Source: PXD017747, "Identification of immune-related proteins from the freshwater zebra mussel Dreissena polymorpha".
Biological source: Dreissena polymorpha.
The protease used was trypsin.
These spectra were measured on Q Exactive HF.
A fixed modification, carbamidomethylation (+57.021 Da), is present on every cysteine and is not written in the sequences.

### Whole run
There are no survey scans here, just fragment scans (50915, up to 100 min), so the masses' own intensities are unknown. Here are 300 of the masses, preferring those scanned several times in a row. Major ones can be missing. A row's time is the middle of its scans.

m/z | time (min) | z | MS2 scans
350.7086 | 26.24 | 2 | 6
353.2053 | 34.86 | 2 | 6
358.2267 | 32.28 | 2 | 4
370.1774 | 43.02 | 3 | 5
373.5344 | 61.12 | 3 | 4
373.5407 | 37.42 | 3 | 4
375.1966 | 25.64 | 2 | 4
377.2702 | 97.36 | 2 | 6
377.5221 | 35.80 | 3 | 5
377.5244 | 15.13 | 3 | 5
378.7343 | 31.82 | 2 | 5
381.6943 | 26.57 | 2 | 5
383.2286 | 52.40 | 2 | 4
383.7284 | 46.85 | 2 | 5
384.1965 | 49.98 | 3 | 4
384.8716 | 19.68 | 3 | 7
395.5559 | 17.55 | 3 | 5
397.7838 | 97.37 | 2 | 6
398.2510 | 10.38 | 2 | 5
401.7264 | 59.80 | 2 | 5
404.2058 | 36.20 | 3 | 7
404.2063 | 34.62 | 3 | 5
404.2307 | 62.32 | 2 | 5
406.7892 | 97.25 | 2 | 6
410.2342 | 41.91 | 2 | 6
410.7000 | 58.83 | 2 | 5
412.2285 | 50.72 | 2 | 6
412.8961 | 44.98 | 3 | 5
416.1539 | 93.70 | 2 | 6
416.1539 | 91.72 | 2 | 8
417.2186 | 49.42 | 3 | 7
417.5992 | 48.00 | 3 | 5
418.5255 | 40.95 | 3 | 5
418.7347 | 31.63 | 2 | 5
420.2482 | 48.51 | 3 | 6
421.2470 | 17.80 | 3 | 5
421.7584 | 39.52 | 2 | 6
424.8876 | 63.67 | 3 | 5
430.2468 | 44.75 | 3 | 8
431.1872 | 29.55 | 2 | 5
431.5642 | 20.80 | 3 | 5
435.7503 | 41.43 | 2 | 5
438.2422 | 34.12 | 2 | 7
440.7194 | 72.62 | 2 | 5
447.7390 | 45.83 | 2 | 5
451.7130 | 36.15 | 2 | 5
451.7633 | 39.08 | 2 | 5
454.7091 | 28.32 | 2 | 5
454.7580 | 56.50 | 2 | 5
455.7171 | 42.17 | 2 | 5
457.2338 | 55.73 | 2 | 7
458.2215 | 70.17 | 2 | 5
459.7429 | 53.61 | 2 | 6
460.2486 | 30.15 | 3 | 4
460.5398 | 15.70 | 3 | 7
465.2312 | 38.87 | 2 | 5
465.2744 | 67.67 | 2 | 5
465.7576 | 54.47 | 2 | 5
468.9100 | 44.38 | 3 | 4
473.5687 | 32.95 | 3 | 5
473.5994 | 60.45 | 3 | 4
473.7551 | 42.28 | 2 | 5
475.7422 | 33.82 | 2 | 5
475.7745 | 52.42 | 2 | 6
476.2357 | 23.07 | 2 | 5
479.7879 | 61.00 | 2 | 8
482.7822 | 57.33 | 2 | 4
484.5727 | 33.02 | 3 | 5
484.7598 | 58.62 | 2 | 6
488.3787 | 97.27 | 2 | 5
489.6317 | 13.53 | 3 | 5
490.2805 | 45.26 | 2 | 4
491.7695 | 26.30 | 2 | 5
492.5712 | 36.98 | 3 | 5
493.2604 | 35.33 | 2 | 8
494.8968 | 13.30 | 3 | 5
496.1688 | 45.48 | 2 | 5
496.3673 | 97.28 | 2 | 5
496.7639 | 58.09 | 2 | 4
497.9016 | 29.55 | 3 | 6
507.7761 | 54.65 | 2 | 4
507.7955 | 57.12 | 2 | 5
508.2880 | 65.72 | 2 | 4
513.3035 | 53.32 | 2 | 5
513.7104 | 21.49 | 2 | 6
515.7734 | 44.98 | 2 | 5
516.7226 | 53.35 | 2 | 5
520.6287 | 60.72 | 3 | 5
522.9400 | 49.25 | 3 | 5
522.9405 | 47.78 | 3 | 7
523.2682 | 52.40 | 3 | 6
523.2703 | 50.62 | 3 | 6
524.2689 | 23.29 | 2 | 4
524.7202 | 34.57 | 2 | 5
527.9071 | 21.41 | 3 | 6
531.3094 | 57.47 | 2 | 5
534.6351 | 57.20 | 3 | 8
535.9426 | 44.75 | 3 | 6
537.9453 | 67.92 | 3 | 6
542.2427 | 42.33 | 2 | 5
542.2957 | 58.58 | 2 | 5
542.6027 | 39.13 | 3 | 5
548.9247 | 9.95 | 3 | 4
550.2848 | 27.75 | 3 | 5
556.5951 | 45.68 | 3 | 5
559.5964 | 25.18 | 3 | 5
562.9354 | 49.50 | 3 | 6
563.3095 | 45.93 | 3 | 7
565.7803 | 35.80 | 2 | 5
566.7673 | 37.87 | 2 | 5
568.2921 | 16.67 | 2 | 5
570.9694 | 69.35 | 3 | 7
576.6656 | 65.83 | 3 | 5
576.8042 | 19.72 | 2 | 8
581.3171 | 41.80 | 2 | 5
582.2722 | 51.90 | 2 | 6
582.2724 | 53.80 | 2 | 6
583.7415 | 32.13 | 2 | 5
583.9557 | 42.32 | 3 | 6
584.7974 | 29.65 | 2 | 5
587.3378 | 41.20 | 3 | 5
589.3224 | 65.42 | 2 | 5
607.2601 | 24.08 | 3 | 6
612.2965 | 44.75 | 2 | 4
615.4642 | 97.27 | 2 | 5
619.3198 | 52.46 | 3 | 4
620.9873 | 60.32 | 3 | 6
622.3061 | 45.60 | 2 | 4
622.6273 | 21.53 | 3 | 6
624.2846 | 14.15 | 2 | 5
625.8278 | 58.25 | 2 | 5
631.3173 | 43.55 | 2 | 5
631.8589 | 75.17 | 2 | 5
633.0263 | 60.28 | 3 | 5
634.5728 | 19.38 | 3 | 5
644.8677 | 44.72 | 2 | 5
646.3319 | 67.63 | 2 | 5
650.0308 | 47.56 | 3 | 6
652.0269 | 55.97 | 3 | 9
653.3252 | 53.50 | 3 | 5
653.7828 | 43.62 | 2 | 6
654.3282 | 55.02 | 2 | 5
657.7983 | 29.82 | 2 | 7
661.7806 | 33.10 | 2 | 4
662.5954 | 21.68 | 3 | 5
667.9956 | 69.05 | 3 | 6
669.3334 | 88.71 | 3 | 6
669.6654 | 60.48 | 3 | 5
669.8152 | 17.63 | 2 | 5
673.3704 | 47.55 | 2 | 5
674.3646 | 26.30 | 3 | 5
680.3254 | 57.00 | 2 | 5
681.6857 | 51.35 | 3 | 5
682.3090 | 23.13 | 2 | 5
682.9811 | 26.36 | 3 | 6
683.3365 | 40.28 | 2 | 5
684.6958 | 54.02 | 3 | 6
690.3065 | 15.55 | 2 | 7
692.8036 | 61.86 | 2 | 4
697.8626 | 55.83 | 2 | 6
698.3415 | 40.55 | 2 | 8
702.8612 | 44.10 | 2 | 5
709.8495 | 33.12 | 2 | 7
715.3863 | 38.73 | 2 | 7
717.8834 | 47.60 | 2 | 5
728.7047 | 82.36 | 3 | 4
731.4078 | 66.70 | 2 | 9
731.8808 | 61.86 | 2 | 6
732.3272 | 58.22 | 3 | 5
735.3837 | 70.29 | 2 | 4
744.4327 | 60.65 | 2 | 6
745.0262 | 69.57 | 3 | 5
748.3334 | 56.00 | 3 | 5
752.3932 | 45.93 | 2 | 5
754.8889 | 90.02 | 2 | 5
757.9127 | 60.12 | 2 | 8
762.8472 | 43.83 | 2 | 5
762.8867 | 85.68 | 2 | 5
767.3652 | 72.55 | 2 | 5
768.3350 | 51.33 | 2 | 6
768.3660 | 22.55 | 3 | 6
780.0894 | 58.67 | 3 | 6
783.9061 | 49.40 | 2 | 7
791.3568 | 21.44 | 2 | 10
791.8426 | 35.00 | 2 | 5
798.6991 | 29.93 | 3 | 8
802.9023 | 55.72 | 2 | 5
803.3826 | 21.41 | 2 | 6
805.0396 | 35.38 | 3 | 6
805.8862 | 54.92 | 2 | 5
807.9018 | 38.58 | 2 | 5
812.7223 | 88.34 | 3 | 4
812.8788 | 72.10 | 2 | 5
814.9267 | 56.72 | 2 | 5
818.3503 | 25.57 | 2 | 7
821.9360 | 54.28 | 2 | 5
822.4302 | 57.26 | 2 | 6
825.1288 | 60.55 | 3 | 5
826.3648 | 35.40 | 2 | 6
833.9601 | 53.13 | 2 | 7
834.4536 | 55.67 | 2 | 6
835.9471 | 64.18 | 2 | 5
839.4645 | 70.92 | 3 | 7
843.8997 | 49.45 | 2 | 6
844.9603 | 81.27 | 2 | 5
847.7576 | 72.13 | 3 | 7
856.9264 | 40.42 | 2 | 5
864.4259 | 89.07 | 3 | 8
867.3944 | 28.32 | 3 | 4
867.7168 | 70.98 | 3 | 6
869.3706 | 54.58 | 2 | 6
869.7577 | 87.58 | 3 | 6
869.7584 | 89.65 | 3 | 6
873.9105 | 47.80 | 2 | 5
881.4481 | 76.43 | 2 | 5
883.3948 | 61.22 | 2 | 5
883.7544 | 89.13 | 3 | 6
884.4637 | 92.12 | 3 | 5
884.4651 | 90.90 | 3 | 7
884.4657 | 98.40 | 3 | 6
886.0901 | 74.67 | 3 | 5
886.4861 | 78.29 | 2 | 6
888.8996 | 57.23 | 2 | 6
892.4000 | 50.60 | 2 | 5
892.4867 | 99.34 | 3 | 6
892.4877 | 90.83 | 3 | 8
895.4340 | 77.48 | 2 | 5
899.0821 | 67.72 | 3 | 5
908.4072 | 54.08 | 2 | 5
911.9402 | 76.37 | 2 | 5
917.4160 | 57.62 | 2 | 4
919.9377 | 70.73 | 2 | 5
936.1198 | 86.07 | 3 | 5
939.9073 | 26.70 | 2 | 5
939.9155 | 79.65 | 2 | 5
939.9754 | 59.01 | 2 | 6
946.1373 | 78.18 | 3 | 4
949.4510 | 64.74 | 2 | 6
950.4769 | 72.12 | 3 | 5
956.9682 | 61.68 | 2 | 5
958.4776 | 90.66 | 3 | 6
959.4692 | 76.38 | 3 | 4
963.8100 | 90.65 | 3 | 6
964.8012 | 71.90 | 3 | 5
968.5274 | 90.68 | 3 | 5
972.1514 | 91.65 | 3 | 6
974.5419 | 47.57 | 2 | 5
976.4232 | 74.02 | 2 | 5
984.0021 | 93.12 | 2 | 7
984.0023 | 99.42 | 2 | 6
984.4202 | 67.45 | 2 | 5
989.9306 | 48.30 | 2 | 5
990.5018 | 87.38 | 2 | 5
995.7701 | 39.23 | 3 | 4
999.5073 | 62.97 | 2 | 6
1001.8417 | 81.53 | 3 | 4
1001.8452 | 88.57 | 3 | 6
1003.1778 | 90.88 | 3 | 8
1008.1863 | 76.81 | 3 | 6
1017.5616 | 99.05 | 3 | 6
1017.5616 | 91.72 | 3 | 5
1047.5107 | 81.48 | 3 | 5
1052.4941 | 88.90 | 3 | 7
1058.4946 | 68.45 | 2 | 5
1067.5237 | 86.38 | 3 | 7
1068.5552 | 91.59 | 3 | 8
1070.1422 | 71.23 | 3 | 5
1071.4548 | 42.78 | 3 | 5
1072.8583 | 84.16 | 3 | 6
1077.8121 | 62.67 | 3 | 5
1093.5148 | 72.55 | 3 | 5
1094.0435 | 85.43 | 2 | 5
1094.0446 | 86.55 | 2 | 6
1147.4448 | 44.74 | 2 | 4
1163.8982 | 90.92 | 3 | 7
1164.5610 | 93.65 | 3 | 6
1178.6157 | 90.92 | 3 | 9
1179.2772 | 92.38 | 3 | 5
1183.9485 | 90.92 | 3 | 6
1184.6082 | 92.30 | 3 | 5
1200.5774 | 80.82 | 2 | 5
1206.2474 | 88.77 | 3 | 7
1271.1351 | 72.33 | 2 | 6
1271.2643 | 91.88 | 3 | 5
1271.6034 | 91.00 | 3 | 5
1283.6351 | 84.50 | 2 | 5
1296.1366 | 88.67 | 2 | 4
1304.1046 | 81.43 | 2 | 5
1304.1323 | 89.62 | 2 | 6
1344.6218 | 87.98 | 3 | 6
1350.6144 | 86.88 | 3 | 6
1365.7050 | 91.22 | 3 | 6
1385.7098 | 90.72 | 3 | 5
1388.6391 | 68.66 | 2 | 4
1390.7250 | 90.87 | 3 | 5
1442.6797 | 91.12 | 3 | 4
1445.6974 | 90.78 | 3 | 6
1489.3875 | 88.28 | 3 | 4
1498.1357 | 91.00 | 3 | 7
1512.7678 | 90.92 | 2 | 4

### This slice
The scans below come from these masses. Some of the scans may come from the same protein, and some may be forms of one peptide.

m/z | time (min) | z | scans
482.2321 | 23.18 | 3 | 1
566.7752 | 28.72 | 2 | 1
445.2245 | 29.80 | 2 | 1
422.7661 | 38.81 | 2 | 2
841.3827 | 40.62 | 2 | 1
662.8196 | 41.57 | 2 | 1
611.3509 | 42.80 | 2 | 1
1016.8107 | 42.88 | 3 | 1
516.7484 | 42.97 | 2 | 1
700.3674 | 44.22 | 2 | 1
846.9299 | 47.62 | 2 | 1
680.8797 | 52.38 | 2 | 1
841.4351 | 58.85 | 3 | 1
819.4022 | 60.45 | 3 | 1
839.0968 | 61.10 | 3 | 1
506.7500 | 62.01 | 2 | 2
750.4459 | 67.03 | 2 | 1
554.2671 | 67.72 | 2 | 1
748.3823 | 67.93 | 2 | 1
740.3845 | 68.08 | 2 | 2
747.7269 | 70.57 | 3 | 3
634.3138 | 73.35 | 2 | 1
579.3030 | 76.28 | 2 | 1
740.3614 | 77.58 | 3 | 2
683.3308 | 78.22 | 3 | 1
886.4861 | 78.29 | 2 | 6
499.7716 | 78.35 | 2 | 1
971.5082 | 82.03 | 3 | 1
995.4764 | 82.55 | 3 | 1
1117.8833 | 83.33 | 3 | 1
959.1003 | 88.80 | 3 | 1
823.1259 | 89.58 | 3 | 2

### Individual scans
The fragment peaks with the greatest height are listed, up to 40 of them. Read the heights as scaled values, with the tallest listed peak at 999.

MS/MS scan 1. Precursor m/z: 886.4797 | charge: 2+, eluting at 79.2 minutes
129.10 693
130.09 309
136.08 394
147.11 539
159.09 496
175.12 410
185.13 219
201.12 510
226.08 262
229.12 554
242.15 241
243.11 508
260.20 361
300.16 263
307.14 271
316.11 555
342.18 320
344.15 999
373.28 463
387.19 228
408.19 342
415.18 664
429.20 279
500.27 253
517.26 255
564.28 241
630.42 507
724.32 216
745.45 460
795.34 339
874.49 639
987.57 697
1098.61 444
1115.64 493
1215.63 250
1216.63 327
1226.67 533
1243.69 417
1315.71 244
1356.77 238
Candidate: none found

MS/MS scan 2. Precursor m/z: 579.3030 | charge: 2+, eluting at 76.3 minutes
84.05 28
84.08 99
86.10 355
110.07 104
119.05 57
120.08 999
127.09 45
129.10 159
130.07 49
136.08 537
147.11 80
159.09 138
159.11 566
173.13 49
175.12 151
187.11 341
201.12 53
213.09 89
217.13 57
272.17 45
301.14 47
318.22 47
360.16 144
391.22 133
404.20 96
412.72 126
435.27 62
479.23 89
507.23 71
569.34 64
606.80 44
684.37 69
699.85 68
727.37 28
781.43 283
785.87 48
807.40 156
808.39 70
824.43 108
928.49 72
Candidate: SVFPDFFK(+43.01)K
Confidence: uncertain, 40%
Runners-up: (+43.01)-SVFPDFFKK (outside chance, 35%)
The doubt is over which residue is modified.
Protein: Maltase (DPMN_083432, A0A9D3Y8W0), if the peptide is right
Assignments (best match): 147.11 y1 | 318.22 y2 | 824.43 y6 | 412.72 y6^2 | 187.11 b2 | 129.10 y1-H2O | 807.40 y6-NH3 | 404.20 y6-NH3^2 | 159.11 a2 | 213.09 internal PD | 360.16 internal FPD | 507.23 internal FPDF | 84.08 immonium K-NH3 | 120.08 immonium F

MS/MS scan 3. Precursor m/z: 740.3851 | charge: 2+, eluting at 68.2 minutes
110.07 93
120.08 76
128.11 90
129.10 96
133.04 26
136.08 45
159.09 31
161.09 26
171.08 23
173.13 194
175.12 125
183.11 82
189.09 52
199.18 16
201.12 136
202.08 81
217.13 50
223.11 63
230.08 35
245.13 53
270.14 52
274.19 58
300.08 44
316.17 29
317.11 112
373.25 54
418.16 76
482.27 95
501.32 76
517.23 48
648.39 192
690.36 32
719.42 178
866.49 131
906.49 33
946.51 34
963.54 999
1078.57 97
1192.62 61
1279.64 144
Candidate: VTSNDPFAFQVVR
Confidence: secure, 99%
Protein: Maltase (DPMN_083432, A0A9D3Y8W0)
Assignments: 175.12 y1 | 274.19 y2 | 373.25 y3 | 501.32 y4 | 648.39 y5 | 719.42 y6 | 866.49 y7 | 963.54 y8 | 482.27 y8^2 | 1078.57 y9 | 1192.62 y10 | 1279.64 y11 | 201.12 b2 | 517.23 b5 | 946.51 y8-NH3 | 183.11 b2-H2O | 270.14 b3-H2O | 173.13 a2 | 161.09 internal TS-CO | 171.08 internal TS-H2O | 189.09 internal TS | 202.08 internal SN | 217.13 internal PF-CO | 230.08 internal ND | 245.13 internal PF | 316.17 internal PFA | 317.11 internal SND | 418.16 internal TSND | 690.36 internal PFAFQV | 120.08 immonium F

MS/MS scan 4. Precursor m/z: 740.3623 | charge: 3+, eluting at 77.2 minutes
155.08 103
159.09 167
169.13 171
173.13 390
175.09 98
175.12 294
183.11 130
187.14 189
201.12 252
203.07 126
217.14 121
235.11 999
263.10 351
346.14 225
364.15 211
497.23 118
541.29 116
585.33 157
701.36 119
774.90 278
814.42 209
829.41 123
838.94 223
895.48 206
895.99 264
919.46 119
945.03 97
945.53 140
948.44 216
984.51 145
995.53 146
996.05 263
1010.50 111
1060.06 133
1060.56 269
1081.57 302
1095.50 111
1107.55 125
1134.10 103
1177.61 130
Candidate: no confident match

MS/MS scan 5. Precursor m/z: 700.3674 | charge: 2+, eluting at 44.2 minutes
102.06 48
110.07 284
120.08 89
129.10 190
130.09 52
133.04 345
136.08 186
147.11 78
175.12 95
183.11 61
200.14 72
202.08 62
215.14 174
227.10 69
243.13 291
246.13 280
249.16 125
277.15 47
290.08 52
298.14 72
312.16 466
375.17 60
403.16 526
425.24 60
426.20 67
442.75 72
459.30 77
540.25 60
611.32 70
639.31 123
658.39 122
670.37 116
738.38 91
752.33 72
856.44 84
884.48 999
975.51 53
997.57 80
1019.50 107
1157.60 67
Candidate: IECIPEAQGGVVK
Confidence: secure, 99%
Protein: Maltase (DPMN_083432, A0A9D3Y8W0)
Assignments: 147.11 y1 | 459.30 y5 | 658.39 y7 | 884.48 y9 | 442.75 y9^2 | 997.57 y10 | 1157.60 y11 | 243.13 b2 | 403.16 b3 | 129.10 y1-H2O | 130.09 y1-NH3 | 215.14 a2 | 375.17 a3 | 227.10 internal PE | 290.08 internal EC | 298.14 internal PEA | 426.20 internal PEAQ | 102.06 immonium E | 133.04 immonium C(cam)

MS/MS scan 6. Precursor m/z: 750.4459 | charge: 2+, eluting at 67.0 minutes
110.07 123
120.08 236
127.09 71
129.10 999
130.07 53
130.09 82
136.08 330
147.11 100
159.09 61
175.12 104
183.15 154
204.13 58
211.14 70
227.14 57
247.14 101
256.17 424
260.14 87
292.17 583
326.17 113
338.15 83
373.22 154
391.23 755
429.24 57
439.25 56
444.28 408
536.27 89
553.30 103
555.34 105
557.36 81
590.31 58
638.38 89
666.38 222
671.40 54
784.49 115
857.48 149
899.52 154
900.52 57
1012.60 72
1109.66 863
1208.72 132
Candidate: YKVPLDLNLPTVK
Confidence: secure, 99%
Protein: Maltase (DPMN_083432, A0A9D3Y8W0)
Assignments: 147.11 y1 | 444.28 y4 | 557.36 y5 | 671.40 y6 | 784.49 y7 | 899.52 y8 | 1012.60 y9 | 1109.66 y10 | 555.34 y10^2 | 1208.72 y11 | 292.17 b2 | 391.23 b3 | 129.10 y1-H2O | 130.09 y1-NH3 | 373.22 b3-H2O | 183.15 internal PL-CO | 211.14 internal PL | 326.17 internal PLD | 439.25 internal PLDL | 553.30 internal PLDLN | 666.38 internal PLDLNL | 136.08 immonium Y

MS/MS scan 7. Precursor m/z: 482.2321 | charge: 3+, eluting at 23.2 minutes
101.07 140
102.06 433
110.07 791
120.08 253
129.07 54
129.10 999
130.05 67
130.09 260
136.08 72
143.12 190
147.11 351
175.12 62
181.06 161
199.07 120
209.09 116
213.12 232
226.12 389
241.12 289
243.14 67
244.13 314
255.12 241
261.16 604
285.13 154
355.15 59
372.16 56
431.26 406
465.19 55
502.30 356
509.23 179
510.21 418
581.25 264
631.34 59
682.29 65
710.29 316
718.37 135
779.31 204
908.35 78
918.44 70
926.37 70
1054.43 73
Candidate: QNFHAESEAGINK
Confidence: secure, 99%
Protein: Ferritin (DPMN_109292, A0A9D4KAD2)
Assignments: 147.11 y1 | 261.16 y2 | 431.26 y4 | 502.30 y5 | 631.34 y6 | 718.37 y7 | 918.44 y9 | 129.10 y1-H2O | 130.09 y1-NH3 | 243.14 y2-H2O | 244.13 y2-NH3 | 372.16 b3-H2O | 509.23 b4-H2O | 510.21 b4-NH3 | 255.12 b4-H2O^2 | 581.25 b5-NH3 | 710.29 b6-NH3 | 355.15 b6-H2O^2 | 926.37 b8-NH3 | 1054.43 b10-NH3 | 101.07 a1 | 129.07 internal AG | 285.13 internal FH | 102.06 immonium E | 110.07 immonium H | 120.08 immonium F

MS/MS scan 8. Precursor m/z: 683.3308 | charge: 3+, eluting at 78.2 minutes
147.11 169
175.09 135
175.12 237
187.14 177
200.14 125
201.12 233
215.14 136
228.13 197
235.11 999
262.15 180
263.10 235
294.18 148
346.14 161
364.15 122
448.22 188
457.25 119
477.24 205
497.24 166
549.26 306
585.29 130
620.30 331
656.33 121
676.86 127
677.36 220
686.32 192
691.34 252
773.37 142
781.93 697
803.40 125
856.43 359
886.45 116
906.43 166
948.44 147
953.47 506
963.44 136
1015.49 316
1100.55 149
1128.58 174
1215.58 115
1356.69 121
Candidate: DFTLNNKDFPGLNDYFK
Confidence: secure, 99%
Protein: Maltase (DPMN_083432, A0A9D3Y8W0)
Assignments: 147.11 y1 | 294.18 y2 | 457.25 y3 | 686.32 y5 | 856.43 y7 | 953.47 y8 | 1100.55 y9 | 1215.58 y10 | 263.10 b2 | 364.15 b3 | 477.24 b4 | 948.44 b8 | 346.14 b3-H2O | 235.11 a2 | 187.14 internal TL-CO | 200.14 internal LN-CO | 215.14 internal TL | 228.13 internal LN | 497.24 internal PGLND

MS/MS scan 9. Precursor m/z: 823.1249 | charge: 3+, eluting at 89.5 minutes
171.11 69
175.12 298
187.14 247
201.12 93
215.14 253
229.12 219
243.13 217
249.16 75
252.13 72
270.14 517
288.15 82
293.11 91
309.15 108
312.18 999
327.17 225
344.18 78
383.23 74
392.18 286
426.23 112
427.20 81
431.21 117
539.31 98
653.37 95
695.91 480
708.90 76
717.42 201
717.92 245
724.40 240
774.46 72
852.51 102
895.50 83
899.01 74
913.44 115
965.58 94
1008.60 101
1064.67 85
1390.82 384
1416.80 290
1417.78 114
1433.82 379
Candidate: none found

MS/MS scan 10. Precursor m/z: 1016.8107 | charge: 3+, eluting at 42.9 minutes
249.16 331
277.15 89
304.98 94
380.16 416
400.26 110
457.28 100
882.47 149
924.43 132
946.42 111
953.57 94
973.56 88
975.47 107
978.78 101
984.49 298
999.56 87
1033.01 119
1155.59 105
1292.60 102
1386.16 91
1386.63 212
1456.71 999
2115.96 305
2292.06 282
Candidate: IYWSTESDDERTRHDCIPEAQGPGVK isolated at M+2
Confidence: probable, 90%
Protein: Maltase (DPMN_083432, A0A9D3Y8W0)
Assignments: 400.26 y4 | 457.28 y5 | 882.47 y9 | 1155.59 y11 | 975.47 y17^2 | 1033.01 y18^2 | 1292.60 y23^2 | 277.15 b2 | 946.42 b15^2 | 249.16 a2

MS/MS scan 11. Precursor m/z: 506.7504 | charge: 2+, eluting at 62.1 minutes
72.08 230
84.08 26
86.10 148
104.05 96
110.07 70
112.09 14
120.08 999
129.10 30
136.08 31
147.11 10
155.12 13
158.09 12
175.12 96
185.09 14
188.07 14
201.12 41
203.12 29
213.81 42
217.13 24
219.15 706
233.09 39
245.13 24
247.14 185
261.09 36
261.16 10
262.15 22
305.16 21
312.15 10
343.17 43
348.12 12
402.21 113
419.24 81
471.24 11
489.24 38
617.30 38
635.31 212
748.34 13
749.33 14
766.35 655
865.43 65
Candidate: FVMESPFR
Confidence: secure, 99%
Protein: Uncharacterized protein (DPMN_105037, A0A9D4HGB3)
Assignments: 175.12 y1 | 419.24 y3 | 635.31 y5 | 766.35 y6 | 865.43 y7 | 247.14 b2 | 158.09 y1-NH3 | 305.16 y2-NH3 | 402.21 y3-NH3 | 489.24 y4-NH3 | 245.13 y4-NH3^2 | 617.30 y5-H2O | 748.34 y6-H2O | 749.33 y6-NH3 | 219.15 a2 | 185.09 internal SP | 233.09 internal ME-CO | 261.09 internal ME | 348.12 internal MES | 72.08 immonium V | 104.05 immonium M | 112.09 immonium R-NH3 | 120.08 immonium F

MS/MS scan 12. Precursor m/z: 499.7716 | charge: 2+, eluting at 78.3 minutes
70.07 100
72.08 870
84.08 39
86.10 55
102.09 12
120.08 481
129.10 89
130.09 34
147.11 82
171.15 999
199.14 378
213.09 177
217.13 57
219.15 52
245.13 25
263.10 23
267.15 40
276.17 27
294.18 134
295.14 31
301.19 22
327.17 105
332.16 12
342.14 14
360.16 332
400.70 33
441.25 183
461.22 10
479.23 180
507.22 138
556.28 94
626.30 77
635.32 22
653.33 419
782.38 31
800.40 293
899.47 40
Candidate: VVFPDFFK
Confidence: secure, 99%
Protein: Maltase (DPMN_083432, A0A9D3Y8W0)
Assignments: 147.11 y1 | 294.18 y2 | 441.25 y3 | 556.28 y4 | 653.33 y5 | 327.17 y5^2 | 800.40 y6 | 400.70 y6^2 | 899.47 y7 | 199.14 b2 | 129.10 y1-H2O | 130.09 y1-NH3 | 276.17 y2-H2O | 635.32 y5-H2O | 782.38 y6-H2O | 171.15 a2 | 213.09 internal PD | 217.13 internal FP-CO | 245.13 internal FP | 263.10 internal DF | 267.15 internal FF-CO | 295.14 internal FF | 360.16 internal FPD | 507.22 internal FPDF | 70.07 immonium P | 72.08 immonium V | 84.08 immonium K-NH3 | 120.08 immonium F

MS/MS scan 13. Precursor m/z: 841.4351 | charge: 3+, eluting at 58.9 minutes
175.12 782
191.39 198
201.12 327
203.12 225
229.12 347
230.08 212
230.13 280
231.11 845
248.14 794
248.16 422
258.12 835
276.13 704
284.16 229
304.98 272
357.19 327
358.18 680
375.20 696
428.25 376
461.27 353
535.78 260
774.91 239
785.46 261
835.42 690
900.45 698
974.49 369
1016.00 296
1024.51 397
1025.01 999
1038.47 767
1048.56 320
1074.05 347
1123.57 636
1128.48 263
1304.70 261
Candidate: QFVVTFNHEDRPGFVSTVGGVTK isolated at M+1
Confidence: probable, 90%
Protein: Uncharacterized protein (DPMN_105037, A0A9D4HGB3)
Assignments: 248.16 y2 | 461.27 y5 | 774.91 y15^2 | 900.45 y17^2 | 1024.51 y19^2 | 1074.05 y20^2 | 1123.57 y21^2 | 276.13 b2 | 375.20 b3 | 1016.00 y19-NH3^2 | 258.12 b2-H2O | 357.19 b3-H2O | 358.18 b3-NH3 | 248.14 a2 | 835.42 prec-NH3^3 | 201.12 internal VT | 1025.01 y19^2 iso1

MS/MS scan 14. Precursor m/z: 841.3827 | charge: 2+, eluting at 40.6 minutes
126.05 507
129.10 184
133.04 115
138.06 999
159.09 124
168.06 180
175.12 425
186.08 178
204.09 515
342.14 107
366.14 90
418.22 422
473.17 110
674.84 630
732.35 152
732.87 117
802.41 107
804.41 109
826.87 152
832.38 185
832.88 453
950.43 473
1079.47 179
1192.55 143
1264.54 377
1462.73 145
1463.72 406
Candidate: MSDRLESSASAEWGR
Confidence: probable, 90%
Protein: Uncharacterized protein (DPMN_105037, A0A9D4HGB3)
Assignments: 175.12 y1 | 418.22 y3 | 950.43 y9 | 1079.47 y10 | 1192.55 y11 | 674.84 y12^2 | 1264.54 b12 | 473.17 b4-NH3 | 832.38 prec-H2O^2 | 832.88 prec-NH3^2 | 159.09 immonium W

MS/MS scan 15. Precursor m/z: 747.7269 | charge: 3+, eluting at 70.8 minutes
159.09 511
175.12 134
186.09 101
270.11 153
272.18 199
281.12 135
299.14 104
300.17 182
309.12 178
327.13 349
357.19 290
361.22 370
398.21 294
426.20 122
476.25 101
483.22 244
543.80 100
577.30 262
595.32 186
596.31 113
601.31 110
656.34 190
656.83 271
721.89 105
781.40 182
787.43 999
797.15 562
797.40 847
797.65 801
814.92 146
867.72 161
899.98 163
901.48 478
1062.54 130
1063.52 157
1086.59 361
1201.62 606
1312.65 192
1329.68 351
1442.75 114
Candidate: no peptide assigned

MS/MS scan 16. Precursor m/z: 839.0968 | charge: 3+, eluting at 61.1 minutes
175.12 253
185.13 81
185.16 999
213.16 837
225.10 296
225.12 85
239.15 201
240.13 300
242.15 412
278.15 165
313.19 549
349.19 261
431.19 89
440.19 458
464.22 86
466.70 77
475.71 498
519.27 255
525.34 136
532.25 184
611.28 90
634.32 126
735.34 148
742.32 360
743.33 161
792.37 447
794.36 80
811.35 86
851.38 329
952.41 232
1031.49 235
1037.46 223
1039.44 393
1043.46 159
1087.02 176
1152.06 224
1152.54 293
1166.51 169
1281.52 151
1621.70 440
Candidate: IVLQAIQKPDKDEWGCGLDAMK
Confidence: secure, 99%
Protein: Ferritin (DPMN_109292, A0A9D4KAD2)
Assignments: 278.15 y2 | 349.19 y3 | 464.22 y4 | 634.32 y6 | 794.36 y7 | 851.38 y8 | 1037.46 y9 | 1166.51 y10 | 1281.52 y11 | 1621.70 y14 | 811.35 y14^2 | 1031.49 y18^2 | 1152.06 y20^2 | 213.16 b2 | 525.34 b5 | 1087.02 y19-NH3^2 | 185.16 a2 | 185.13 internal AI | 242.15 internal LQ | 313.19 internal LQA

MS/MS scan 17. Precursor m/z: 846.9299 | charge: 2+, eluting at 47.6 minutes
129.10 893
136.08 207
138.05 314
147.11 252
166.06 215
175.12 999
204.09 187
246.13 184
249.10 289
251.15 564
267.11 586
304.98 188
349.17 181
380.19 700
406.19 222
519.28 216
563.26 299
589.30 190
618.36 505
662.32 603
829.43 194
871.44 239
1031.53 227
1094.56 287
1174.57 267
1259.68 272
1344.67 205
Candidate: GGRYEVPSTLNLGSDK
Confidence: probable, 90%
Protein: Maltase (DPMN_083432, A0A9D3Y8W0)
Assignments: 147.11 y1 | 349.17 y3 | 406.19 y4 | 519.28 y5 | 1031.53 y10 | 563.26 b5 | 662.32 b6 | 1174.57 b11 | 1344.67 b13 | 129.10 y1-H2O | 829.43 y8-H2O | 136.08 immonium Y

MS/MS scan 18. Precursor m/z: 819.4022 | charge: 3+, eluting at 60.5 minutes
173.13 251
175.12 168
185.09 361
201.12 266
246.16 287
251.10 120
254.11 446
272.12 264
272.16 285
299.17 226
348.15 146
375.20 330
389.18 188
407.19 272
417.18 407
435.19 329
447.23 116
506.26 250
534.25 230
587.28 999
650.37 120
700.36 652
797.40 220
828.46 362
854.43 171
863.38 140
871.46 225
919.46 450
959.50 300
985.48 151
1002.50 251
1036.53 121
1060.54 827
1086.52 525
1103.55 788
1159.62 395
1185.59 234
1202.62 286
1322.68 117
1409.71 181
Candidate: IANIPHDVQYVDIDHMYEQR
Confidence: outside chance, 25%
Protein: Maltase (DPMN_083432, A0A9D3Y8W0), if the peptide is right
Assignments: 175.12 y1 | 863.38 y6 | 299.17 b3 | 797.40 b14^2

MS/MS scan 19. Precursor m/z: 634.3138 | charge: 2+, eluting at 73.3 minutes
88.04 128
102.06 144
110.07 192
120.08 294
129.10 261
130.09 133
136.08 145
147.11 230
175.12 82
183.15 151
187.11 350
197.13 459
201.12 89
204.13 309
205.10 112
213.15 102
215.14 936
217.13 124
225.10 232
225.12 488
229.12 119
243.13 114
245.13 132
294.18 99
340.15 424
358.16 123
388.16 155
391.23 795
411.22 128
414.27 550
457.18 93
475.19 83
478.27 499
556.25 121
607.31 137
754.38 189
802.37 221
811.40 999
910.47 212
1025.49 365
Candidate: ELDVGFESPFK
Confidence: secure, 99%
Protein: Uncharacterized protein (DPMN_105037, A0A9D4HGB3)
Assignments: 147.11 y1 | 294.18 y2 | 391.23 y3 | 478.27 y4 | 607.31 y5 | 754.38 y6 | 811.40 y7 | 910.47 y8 | 1025.49 y9 | 243.13 b2 | 358.16 b3 | 129.10 y1-H2O | 130.09 y1-NH3 | 225.12 b2-H2O | 340.15 b3-H2O | 102.06 a1 | 215.14 a2 | 201.12 internal LD-CO | 205.10 internal GF | 217.13 internal PF-CO | 229.12 internal LD | 245.13 internal PF | 88.04 immonium D | 120.08 immonium F

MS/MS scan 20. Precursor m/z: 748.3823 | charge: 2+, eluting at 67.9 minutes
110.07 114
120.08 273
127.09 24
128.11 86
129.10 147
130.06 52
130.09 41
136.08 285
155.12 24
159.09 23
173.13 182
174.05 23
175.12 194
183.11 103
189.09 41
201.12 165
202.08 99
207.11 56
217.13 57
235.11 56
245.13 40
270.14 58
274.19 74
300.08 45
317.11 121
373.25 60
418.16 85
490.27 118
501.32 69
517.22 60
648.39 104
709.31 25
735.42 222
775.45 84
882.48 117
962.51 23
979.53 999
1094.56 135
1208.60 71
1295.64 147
Candidate: no peptide assigned

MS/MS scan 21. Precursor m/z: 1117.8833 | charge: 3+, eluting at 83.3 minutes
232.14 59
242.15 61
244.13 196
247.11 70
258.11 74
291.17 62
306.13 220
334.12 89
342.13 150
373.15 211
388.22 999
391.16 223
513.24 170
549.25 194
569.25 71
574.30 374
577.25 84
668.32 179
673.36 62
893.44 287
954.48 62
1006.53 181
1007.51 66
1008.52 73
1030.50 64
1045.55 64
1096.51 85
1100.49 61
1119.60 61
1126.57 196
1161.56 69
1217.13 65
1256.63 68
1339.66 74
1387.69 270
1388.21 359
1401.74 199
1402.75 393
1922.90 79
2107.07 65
Candidate: GSVM(+15.99)WPEDLNVAIEDKDSTGALLGYVWPSGK isolated at M+1
Confidence: probable, 90%
Protein: Maltase (DPMN_083432, A0A9D3Y8W0)
Assignments: 291.17 y3 | 388.22 y4 | 574.30 y5 | 673.36 y6 | 893.44 y8 | 1006.53 y9 | 1119.60 y10 | 2107.07 y20 | 1217.13 y23^2 | 1387.69 y26^2 | 244.13 b3 | 391.16 b4 | 577.25 b5 | 1339.66 b25^2 | 373.15 b4-H2O | 513.24 b5-CH4SO | 549.25 a5 | 242.15 internal GAL | 247.11 internal VM(+15.99) | 306.13 internal M(+15.99)W-CO | 334.12 internal M(+15.99)W | 569.25 internal PEDLN | 668.32 internal PEDLNV

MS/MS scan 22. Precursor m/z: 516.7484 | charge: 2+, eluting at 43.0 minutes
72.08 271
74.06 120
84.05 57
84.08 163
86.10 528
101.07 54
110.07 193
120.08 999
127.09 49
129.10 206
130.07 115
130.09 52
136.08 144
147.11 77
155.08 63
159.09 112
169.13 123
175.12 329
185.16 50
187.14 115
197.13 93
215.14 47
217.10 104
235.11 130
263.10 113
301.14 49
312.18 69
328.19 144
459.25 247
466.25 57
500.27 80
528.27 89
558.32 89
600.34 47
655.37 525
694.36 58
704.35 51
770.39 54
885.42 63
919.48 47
Candidate: FDDPVFHR
Confidence: secure, 99%
Protein: Maltase (DPMN_083432, A0A9D3Y8W0)
Assignments: 175.12 y1 | 312.18 y2 | 459.25 y3 | 558.32 y4 | 655.37 y5 | 328.19 y5^2 | 770.39 y6 | 885.42 y7 | 263.10 b2 | 235.11 a2 | 169.13 internal PV-CO | 197.13 internal PV | 72.08 immonium V | 110.07 immonium H | 120.08 immonium F

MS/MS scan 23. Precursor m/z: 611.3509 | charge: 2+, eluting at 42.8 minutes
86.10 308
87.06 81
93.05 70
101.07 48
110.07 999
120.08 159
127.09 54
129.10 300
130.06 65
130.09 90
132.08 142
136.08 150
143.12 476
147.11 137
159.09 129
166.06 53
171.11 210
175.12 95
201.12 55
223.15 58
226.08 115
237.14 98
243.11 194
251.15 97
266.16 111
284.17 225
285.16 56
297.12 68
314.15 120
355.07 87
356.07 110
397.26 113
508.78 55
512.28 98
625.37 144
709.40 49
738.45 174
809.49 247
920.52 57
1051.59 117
Candidate: AVNQALLDLHK
Confidence: secure, 99%
Protein: Ferritin (DPMN_109292, A0A9D4KAD2)
Assignments: 147.11 y1 | 284.17 y2 | 397.26 y3 | 512.28 y4 | 625.37 y5 | 738.45 y6 | 809.49 y7 | 1051.59 y9 | 171.11 b2 | 285.16 b3 | 129.10 y1-H2O | 130.09 y1-NH3 | 266.16 y2-H2O | 920.52 b9-H2O | 143.12 a2 | 223.15 internal LH-CO | 243.11 internal NQ | 251.15 internal LH | 314.15 internal NQA | 86.10 immonium L/I | 87.06 immonium N | 101.07 immonium Q | 110.07 immonium H

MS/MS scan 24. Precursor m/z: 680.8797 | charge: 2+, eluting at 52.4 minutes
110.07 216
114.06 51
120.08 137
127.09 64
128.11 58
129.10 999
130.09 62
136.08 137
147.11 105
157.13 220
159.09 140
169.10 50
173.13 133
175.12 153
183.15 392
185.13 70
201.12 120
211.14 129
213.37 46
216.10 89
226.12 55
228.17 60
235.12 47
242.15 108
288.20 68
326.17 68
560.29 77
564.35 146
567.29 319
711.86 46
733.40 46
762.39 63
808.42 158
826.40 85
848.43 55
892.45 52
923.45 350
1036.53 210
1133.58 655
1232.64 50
Candidate: KVPLDEDLYIR
Confidence: secure, 99%
Protein: ZP domain-containing protein (DPMN_170391, A0A9D4IEJ2)
Assignments: 175.12 y1 | 288.20 y2 | 564.35 y4 | 808.42 y6 | 923.45 y7 | 1036.53 y8 | 1133.58 y9 | 567.29 y9^2 | 1232.64 y10 | 228.17 b2 | 211.14 b2-NH3 | 326.17 internal PLD | 136.08 immonium Y

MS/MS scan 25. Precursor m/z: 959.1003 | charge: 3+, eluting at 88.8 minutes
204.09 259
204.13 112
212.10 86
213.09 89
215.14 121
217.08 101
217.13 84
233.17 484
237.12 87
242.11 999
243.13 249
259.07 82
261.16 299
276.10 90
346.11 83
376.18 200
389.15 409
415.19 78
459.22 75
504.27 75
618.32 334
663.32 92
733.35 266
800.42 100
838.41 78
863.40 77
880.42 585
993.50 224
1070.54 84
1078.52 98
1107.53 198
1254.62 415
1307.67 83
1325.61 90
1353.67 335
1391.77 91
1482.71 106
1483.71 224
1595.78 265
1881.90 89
Candidate: (+42.01)-AQM(+15.99)SEDQM(+15.99)GDILEVFNLFDNKGDGK
Confidence: secure, 99%
Protein: EF-hand domain-containing protein (DPMN_078217, A0A9D4BQB1)
Assignments: 204.13 y2 | 376.18 y4 | 504.27 y5 | 618.32 y6 | 733.35 y7 | 880.42 y8 | 993.50 y9 | 1107.53 y10 | 1254.62 y11 | 1353.67 y12 | 1482.71 y13 | 1595.78 y14 | 1078.52 y19^2 | 242.11 b2 | 389.15 b3 | 863.40 y8-NH3 | 215.14 internal LE-CO | 217.08 internal SE | 233.17 internal LF-CO | 243.13 internal LE | 261.16 internal LF | 276.10 internal QM(+15.99)

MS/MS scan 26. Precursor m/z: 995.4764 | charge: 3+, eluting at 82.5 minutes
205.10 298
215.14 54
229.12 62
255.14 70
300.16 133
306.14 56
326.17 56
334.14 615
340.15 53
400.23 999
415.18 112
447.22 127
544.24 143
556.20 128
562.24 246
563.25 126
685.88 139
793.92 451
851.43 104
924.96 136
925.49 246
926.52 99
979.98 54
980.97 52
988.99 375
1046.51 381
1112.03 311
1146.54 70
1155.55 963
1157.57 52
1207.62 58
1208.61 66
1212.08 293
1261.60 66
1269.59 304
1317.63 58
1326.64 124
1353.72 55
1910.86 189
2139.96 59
Candidate: FGELDISMDQFDSEAFARPLSLDGAPR
Confidence: secure, 99%
Protein: ZP domain-containing protein (DPMN_170391, A0A9D4IEJ2)
Assignments: 400.23 y4 | 685.88 y13^2 | 793.92 y15^2 | 851.43 y16^2 | 924.96 y17^2 | 988.99 y18^2 | 1046.51 y19^2 | 1112.03 y20^2 | 1155.55 y21^2 | 1212.08 y22^2 | 1269.59 y23^2 | 205.10 b2 | 334.14 b3 | 447.22 b4 | 255.14 y2-NH3 | 1353.72 y13-NH3 | 979.98 y18-H2O^2 | 1146.54 y21-H2O^2 | 1317.63 y24-NH3^2 | 544.24 b5-H2O | 306.14 a3 | 229.12 internal LD | 300.16 internal GEL | 415.18 internal GELD

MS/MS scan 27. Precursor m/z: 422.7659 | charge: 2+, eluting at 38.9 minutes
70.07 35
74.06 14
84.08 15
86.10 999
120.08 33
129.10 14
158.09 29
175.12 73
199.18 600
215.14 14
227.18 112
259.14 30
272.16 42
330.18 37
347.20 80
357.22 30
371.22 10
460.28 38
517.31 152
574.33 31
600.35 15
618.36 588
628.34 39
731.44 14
Candidate: IITGIATR
Confidence: secure, 99%
Protein: Uncharacterized protein (DPMN_153821, A0A9D4FQL9)
Assignments: 175.12 y1 | 347.20 y3 | 460.28 y4 | 517.31 y5 | 618.36 y6 | 731.44 y7 | 227.18 b2 | 158.09 y1-NH3 | 259.14 y2-NH3 | 330.18 y3-NH3 | 600.35 y6-H2O | 357.22 y7-H2O^2 | 199.18 a2 | 215.14 internal IT | 272.16 internal ITG | 74.06 immonium T | 86.10 immonium L/I

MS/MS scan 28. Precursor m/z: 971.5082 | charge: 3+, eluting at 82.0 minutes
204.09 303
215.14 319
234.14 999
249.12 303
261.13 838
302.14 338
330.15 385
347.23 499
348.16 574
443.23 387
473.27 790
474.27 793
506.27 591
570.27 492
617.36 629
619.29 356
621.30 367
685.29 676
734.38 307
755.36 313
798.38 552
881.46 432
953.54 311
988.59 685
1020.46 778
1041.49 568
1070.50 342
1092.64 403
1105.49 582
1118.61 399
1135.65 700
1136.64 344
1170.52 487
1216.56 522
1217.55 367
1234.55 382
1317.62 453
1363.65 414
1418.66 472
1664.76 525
Candidate: ITCDCITRPVFTEAIFSLK(+43.01)NGVISK
Confidence: uncertain, 40%
Protein: Uncharacterized protein (DPMN_105037, A0A9D4HGB3), if the peptide is right
Assignments: 234.14 y2 | 347.23 y3 | 617.36 y6 | 988.59 y9 | 1135.65 y10 | 215.14 b2 | 1020.46 b8 | 1216.56 b10 | 1363.65 b11 | 1664.76 b14 | 1118.61 y10-NH3 | 302.14 internal TEA

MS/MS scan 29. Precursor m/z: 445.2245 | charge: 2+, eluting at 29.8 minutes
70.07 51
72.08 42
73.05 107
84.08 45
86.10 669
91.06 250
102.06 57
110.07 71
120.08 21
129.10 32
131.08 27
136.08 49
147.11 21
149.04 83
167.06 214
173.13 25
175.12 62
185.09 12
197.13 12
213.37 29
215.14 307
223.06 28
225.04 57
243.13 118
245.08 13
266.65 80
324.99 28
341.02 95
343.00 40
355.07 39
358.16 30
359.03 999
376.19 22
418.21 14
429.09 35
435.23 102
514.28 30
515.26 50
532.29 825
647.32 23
Candidate: LEDPPYR
Confidence: probable, 90%
Protein: Maltase (DPMN_083432, A0A9D3Y8W0)
Assignments: 175.12 y1 | 435.23 y3 | 532.29 y4 | 266.65 y4^2 | 647.32 y5 | 243.13 b2 | 358.16 b3 | 418.21 y3-NH3 | 514.28 y4-H2O | 515.26 y4-NH3 | 215.14 a2 | 245.08 internal ED | 70.07 immonium P | 86.10 immonium L/I | 102.06 immonium E | 136.08 immonium Y

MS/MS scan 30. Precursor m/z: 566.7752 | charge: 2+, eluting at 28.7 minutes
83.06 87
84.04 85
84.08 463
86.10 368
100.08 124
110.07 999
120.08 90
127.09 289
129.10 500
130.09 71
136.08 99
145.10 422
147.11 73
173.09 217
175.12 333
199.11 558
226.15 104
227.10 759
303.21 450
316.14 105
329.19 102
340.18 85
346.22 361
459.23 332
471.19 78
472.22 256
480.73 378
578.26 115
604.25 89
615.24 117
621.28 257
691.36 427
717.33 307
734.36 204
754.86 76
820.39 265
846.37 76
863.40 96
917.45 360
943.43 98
Candidate: ATPELCDK(+43.01)R
Confidence: probable, 90%
Protein: Maltase (DPMN_083432, A0A9D3Y8W0)
Assignments: 175.12 y1 | 346.22 y2 | 621.28 y4 | 734.36 y5 | 863.40 y6 | 480.73 y7^2 | 173.09 b2 | 329.19 y2-NH3 | 604.25 y4-NH3 | 717.33 y5-NH3 | 846.37 y6-NH3 | 943.43 y7-NH3 | 472.22 y7-NH3^2 | 145.10 a2 | 340.18 internal PEL | 615.24 internal PELCD | 84.04 immonium E-H2O | 86.10 immonium L/I

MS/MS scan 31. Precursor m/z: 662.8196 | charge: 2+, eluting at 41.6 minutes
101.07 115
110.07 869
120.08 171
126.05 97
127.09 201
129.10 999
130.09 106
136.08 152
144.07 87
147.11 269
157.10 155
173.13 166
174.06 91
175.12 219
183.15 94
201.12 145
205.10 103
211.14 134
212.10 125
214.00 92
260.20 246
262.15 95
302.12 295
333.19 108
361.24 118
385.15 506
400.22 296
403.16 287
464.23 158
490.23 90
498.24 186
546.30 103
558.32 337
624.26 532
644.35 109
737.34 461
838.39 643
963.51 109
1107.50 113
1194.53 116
Candidate: LSDK(+43.01)TICMASR
Confidence: probable, 90%
Protein: Maltase (DPMN_083432, A0A9D3Y8W0)
Assignments: 175.12 y1 | 262.15 y2 | 333.19 y3 | 464.23 y4 | 624.26 y5 | 737.34 y6 | 838.39 y7 | 201.12 b2 | 1107.50 y9-NH3 | 1194.53 y10-NH3 | 173.13 a2

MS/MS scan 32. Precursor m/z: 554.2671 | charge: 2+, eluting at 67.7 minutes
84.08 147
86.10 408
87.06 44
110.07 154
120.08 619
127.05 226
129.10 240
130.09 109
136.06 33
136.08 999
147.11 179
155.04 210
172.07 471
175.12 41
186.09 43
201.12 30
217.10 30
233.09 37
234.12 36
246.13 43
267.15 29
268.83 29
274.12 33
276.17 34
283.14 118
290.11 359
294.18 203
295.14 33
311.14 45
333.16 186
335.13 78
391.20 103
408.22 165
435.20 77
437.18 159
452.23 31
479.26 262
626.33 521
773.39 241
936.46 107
Candidate: GNYFFANFK
Confidence: secure, 99%
Protein: Maltase (DPMN_083432, A0A9D3Y8W0)
Assignments: 147.11 y1 | 294.18 y2 | 408.22 y3 | 479.26 y4 | 626.33 y5 | 773.39 y6 | 936.46 y7 | 172.07 b2 | 335.13 b3 | 129.10 y1-H2O | 130.09 y1-NH3 | 276.17 y2-H2O | 391.20 y3-NH3 | 155.04 b2-NH3 | 186.09 internal AN | 267.15 internal FF-CO | 283.14 internal YF-CO | 295.14 internal FF | 311.14 internal YF | 333.16 internal FAN | 84.08 immonium K-NH3 | 87.06 immonium N | 120.08 immonium F | 136.08 immonium Y

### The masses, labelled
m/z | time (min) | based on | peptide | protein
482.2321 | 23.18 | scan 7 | QNFHAESEAGINK | Ferritin (A0A9D4KAD2)
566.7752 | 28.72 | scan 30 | ATPELCDK(+43.01)R | Maltase (A0A9D3Y8W0)
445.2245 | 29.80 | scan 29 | LEDPPYR | Maltase (A0A9D3Y8W0)
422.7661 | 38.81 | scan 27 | IITGIATR | Uncharacterized protein (A0A9D4FQL9)
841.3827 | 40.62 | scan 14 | MSDRLESSASAEWGR | Uncharacterized protein (A0A9D4HGB3)
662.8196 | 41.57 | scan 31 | LSDK(+43.01)TICMASR | Maltase (A0A9D3Y8W0)
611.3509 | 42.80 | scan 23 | AVNQALLDLHK | Ferritin (A0A9D4KAD2)
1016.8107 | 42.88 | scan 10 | IYWSTESDDERTRHDCIPEAQGPGVK isolated at M+2 | Maltase (A0A9D3Y8W0)
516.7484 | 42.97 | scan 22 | FDDPVFHR | Maltase (A0A9D3Y8W0)
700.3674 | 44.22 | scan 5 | IECIPEAQGGVVK | Maltase (A0A9D3Y8W0)
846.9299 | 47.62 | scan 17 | GGRYEVPSTLNLGSDK | Maltase (A0A9D3Y8W0)
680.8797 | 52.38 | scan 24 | KVPLDEDLYIR | ZP domain-containing protein (A0A9D4IEJ2)
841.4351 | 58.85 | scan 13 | QFVVTFNHEDRPGFVSTVGGVTK isolated at M+1 | Uncharacterized protein (A0A9D4HGB3)
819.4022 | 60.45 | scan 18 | IANIPHDVQYVDIDHMYEQR (only a guess) | Maltase (A0A9D3Y8W0), if the peptide is right
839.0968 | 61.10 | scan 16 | IVLQAIQKPDKDEWGCGLDAMK | Ferritin (A0A9D4KAD2)
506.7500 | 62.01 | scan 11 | FVMESPFR | Uncharacterized protein (A0A9D4HGB3)
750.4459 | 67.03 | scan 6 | YKVPLDLNLPTVK | Maltase (A0A9D3Y8W0)
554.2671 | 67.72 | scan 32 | GNYFFANFK | Maltase (A0A9D3Y8W0)
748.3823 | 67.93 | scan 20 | not assigned | -
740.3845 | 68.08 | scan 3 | VTSNDPFAFQVVR | Maltase (A0A9D3Y8W0)
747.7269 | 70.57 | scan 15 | not assigned | -
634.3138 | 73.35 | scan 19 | ELDVGFESPFK | Uncharacterized protein (A0A9D4HGB3)
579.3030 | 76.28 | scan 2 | SVFPDFFK(+43.01)K (only a guess) | Maltase (A0A9D3Y8W0), if the peptide is right
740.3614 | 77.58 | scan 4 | not assigned | -
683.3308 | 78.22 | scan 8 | DFTLNNKDFPGLNDYFK | Maltase (A0A9D3Y8W0)
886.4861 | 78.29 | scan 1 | not assigned | -
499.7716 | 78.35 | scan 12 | VVFPDFFK | Maltase (A0A9D3Y8W0)
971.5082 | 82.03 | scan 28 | ITCDCITRPVFTEAIFSLK(+43.01)NGVISK (only a guess) | Uncharacterized protein (A0A9D4HGB3), if the peptide is right
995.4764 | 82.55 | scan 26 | FGELDISMDQFDSEAFARPLSLDGAPR | ZP domain-containing protein (A0A9D4IEJ2)
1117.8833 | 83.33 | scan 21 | GSVM(+15.99)WPEDLNVAIEDKDSTGALLGYVWPSGK isolated at M+1 | Maltase (A0A9D3Y8W0)
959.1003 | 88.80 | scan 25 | (+42.01)-AQM(+15.99)SEDQM(+15.99)GDILEVFNLFDNKGDGK | EF-hand domain-containing protein (A0A9D4BQB1)
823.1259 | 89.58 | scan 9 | not assigned | -

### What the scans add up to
- Scans 3, 5, 6, 8, 10, 12, 17, 21, 22, 29, 30, 31 and 32: 13 peptides of Maltase (DPMN_083432, A0A9D3Y8W0). These scans cover residues 125-146, 216-236, 504-534, 603-609, 625-635, 930-938, 1007-1032, 1121-1136, 1146-1158, 1353-1369 and 1435-1442 of its 2752 residues. Scans 2 and 18 may belong here too.
- Scans 7, 16 and 23: 3 peptides of Ferritin (DPMN_109292, A0A9D4KAD2). These scans cover residues 8-20, 78-99 and 107-117 of its 171 residues.
- Scans 11, 13, 14 and 19: 4 peptides of Uncharacterized protein (DPMN_105037, A0A9D4HGB3). These scans cover residues 268-278, 349-363, 519-541 and 845-852 of its 857 residues. Scan 28 may belong here too.
- Scans 24 and 26: 2 peptides of ZP domain-containing protein (DPMN_170391, A0A9D4IEJ2). These scans cover residues 153-190 of its 351 residues.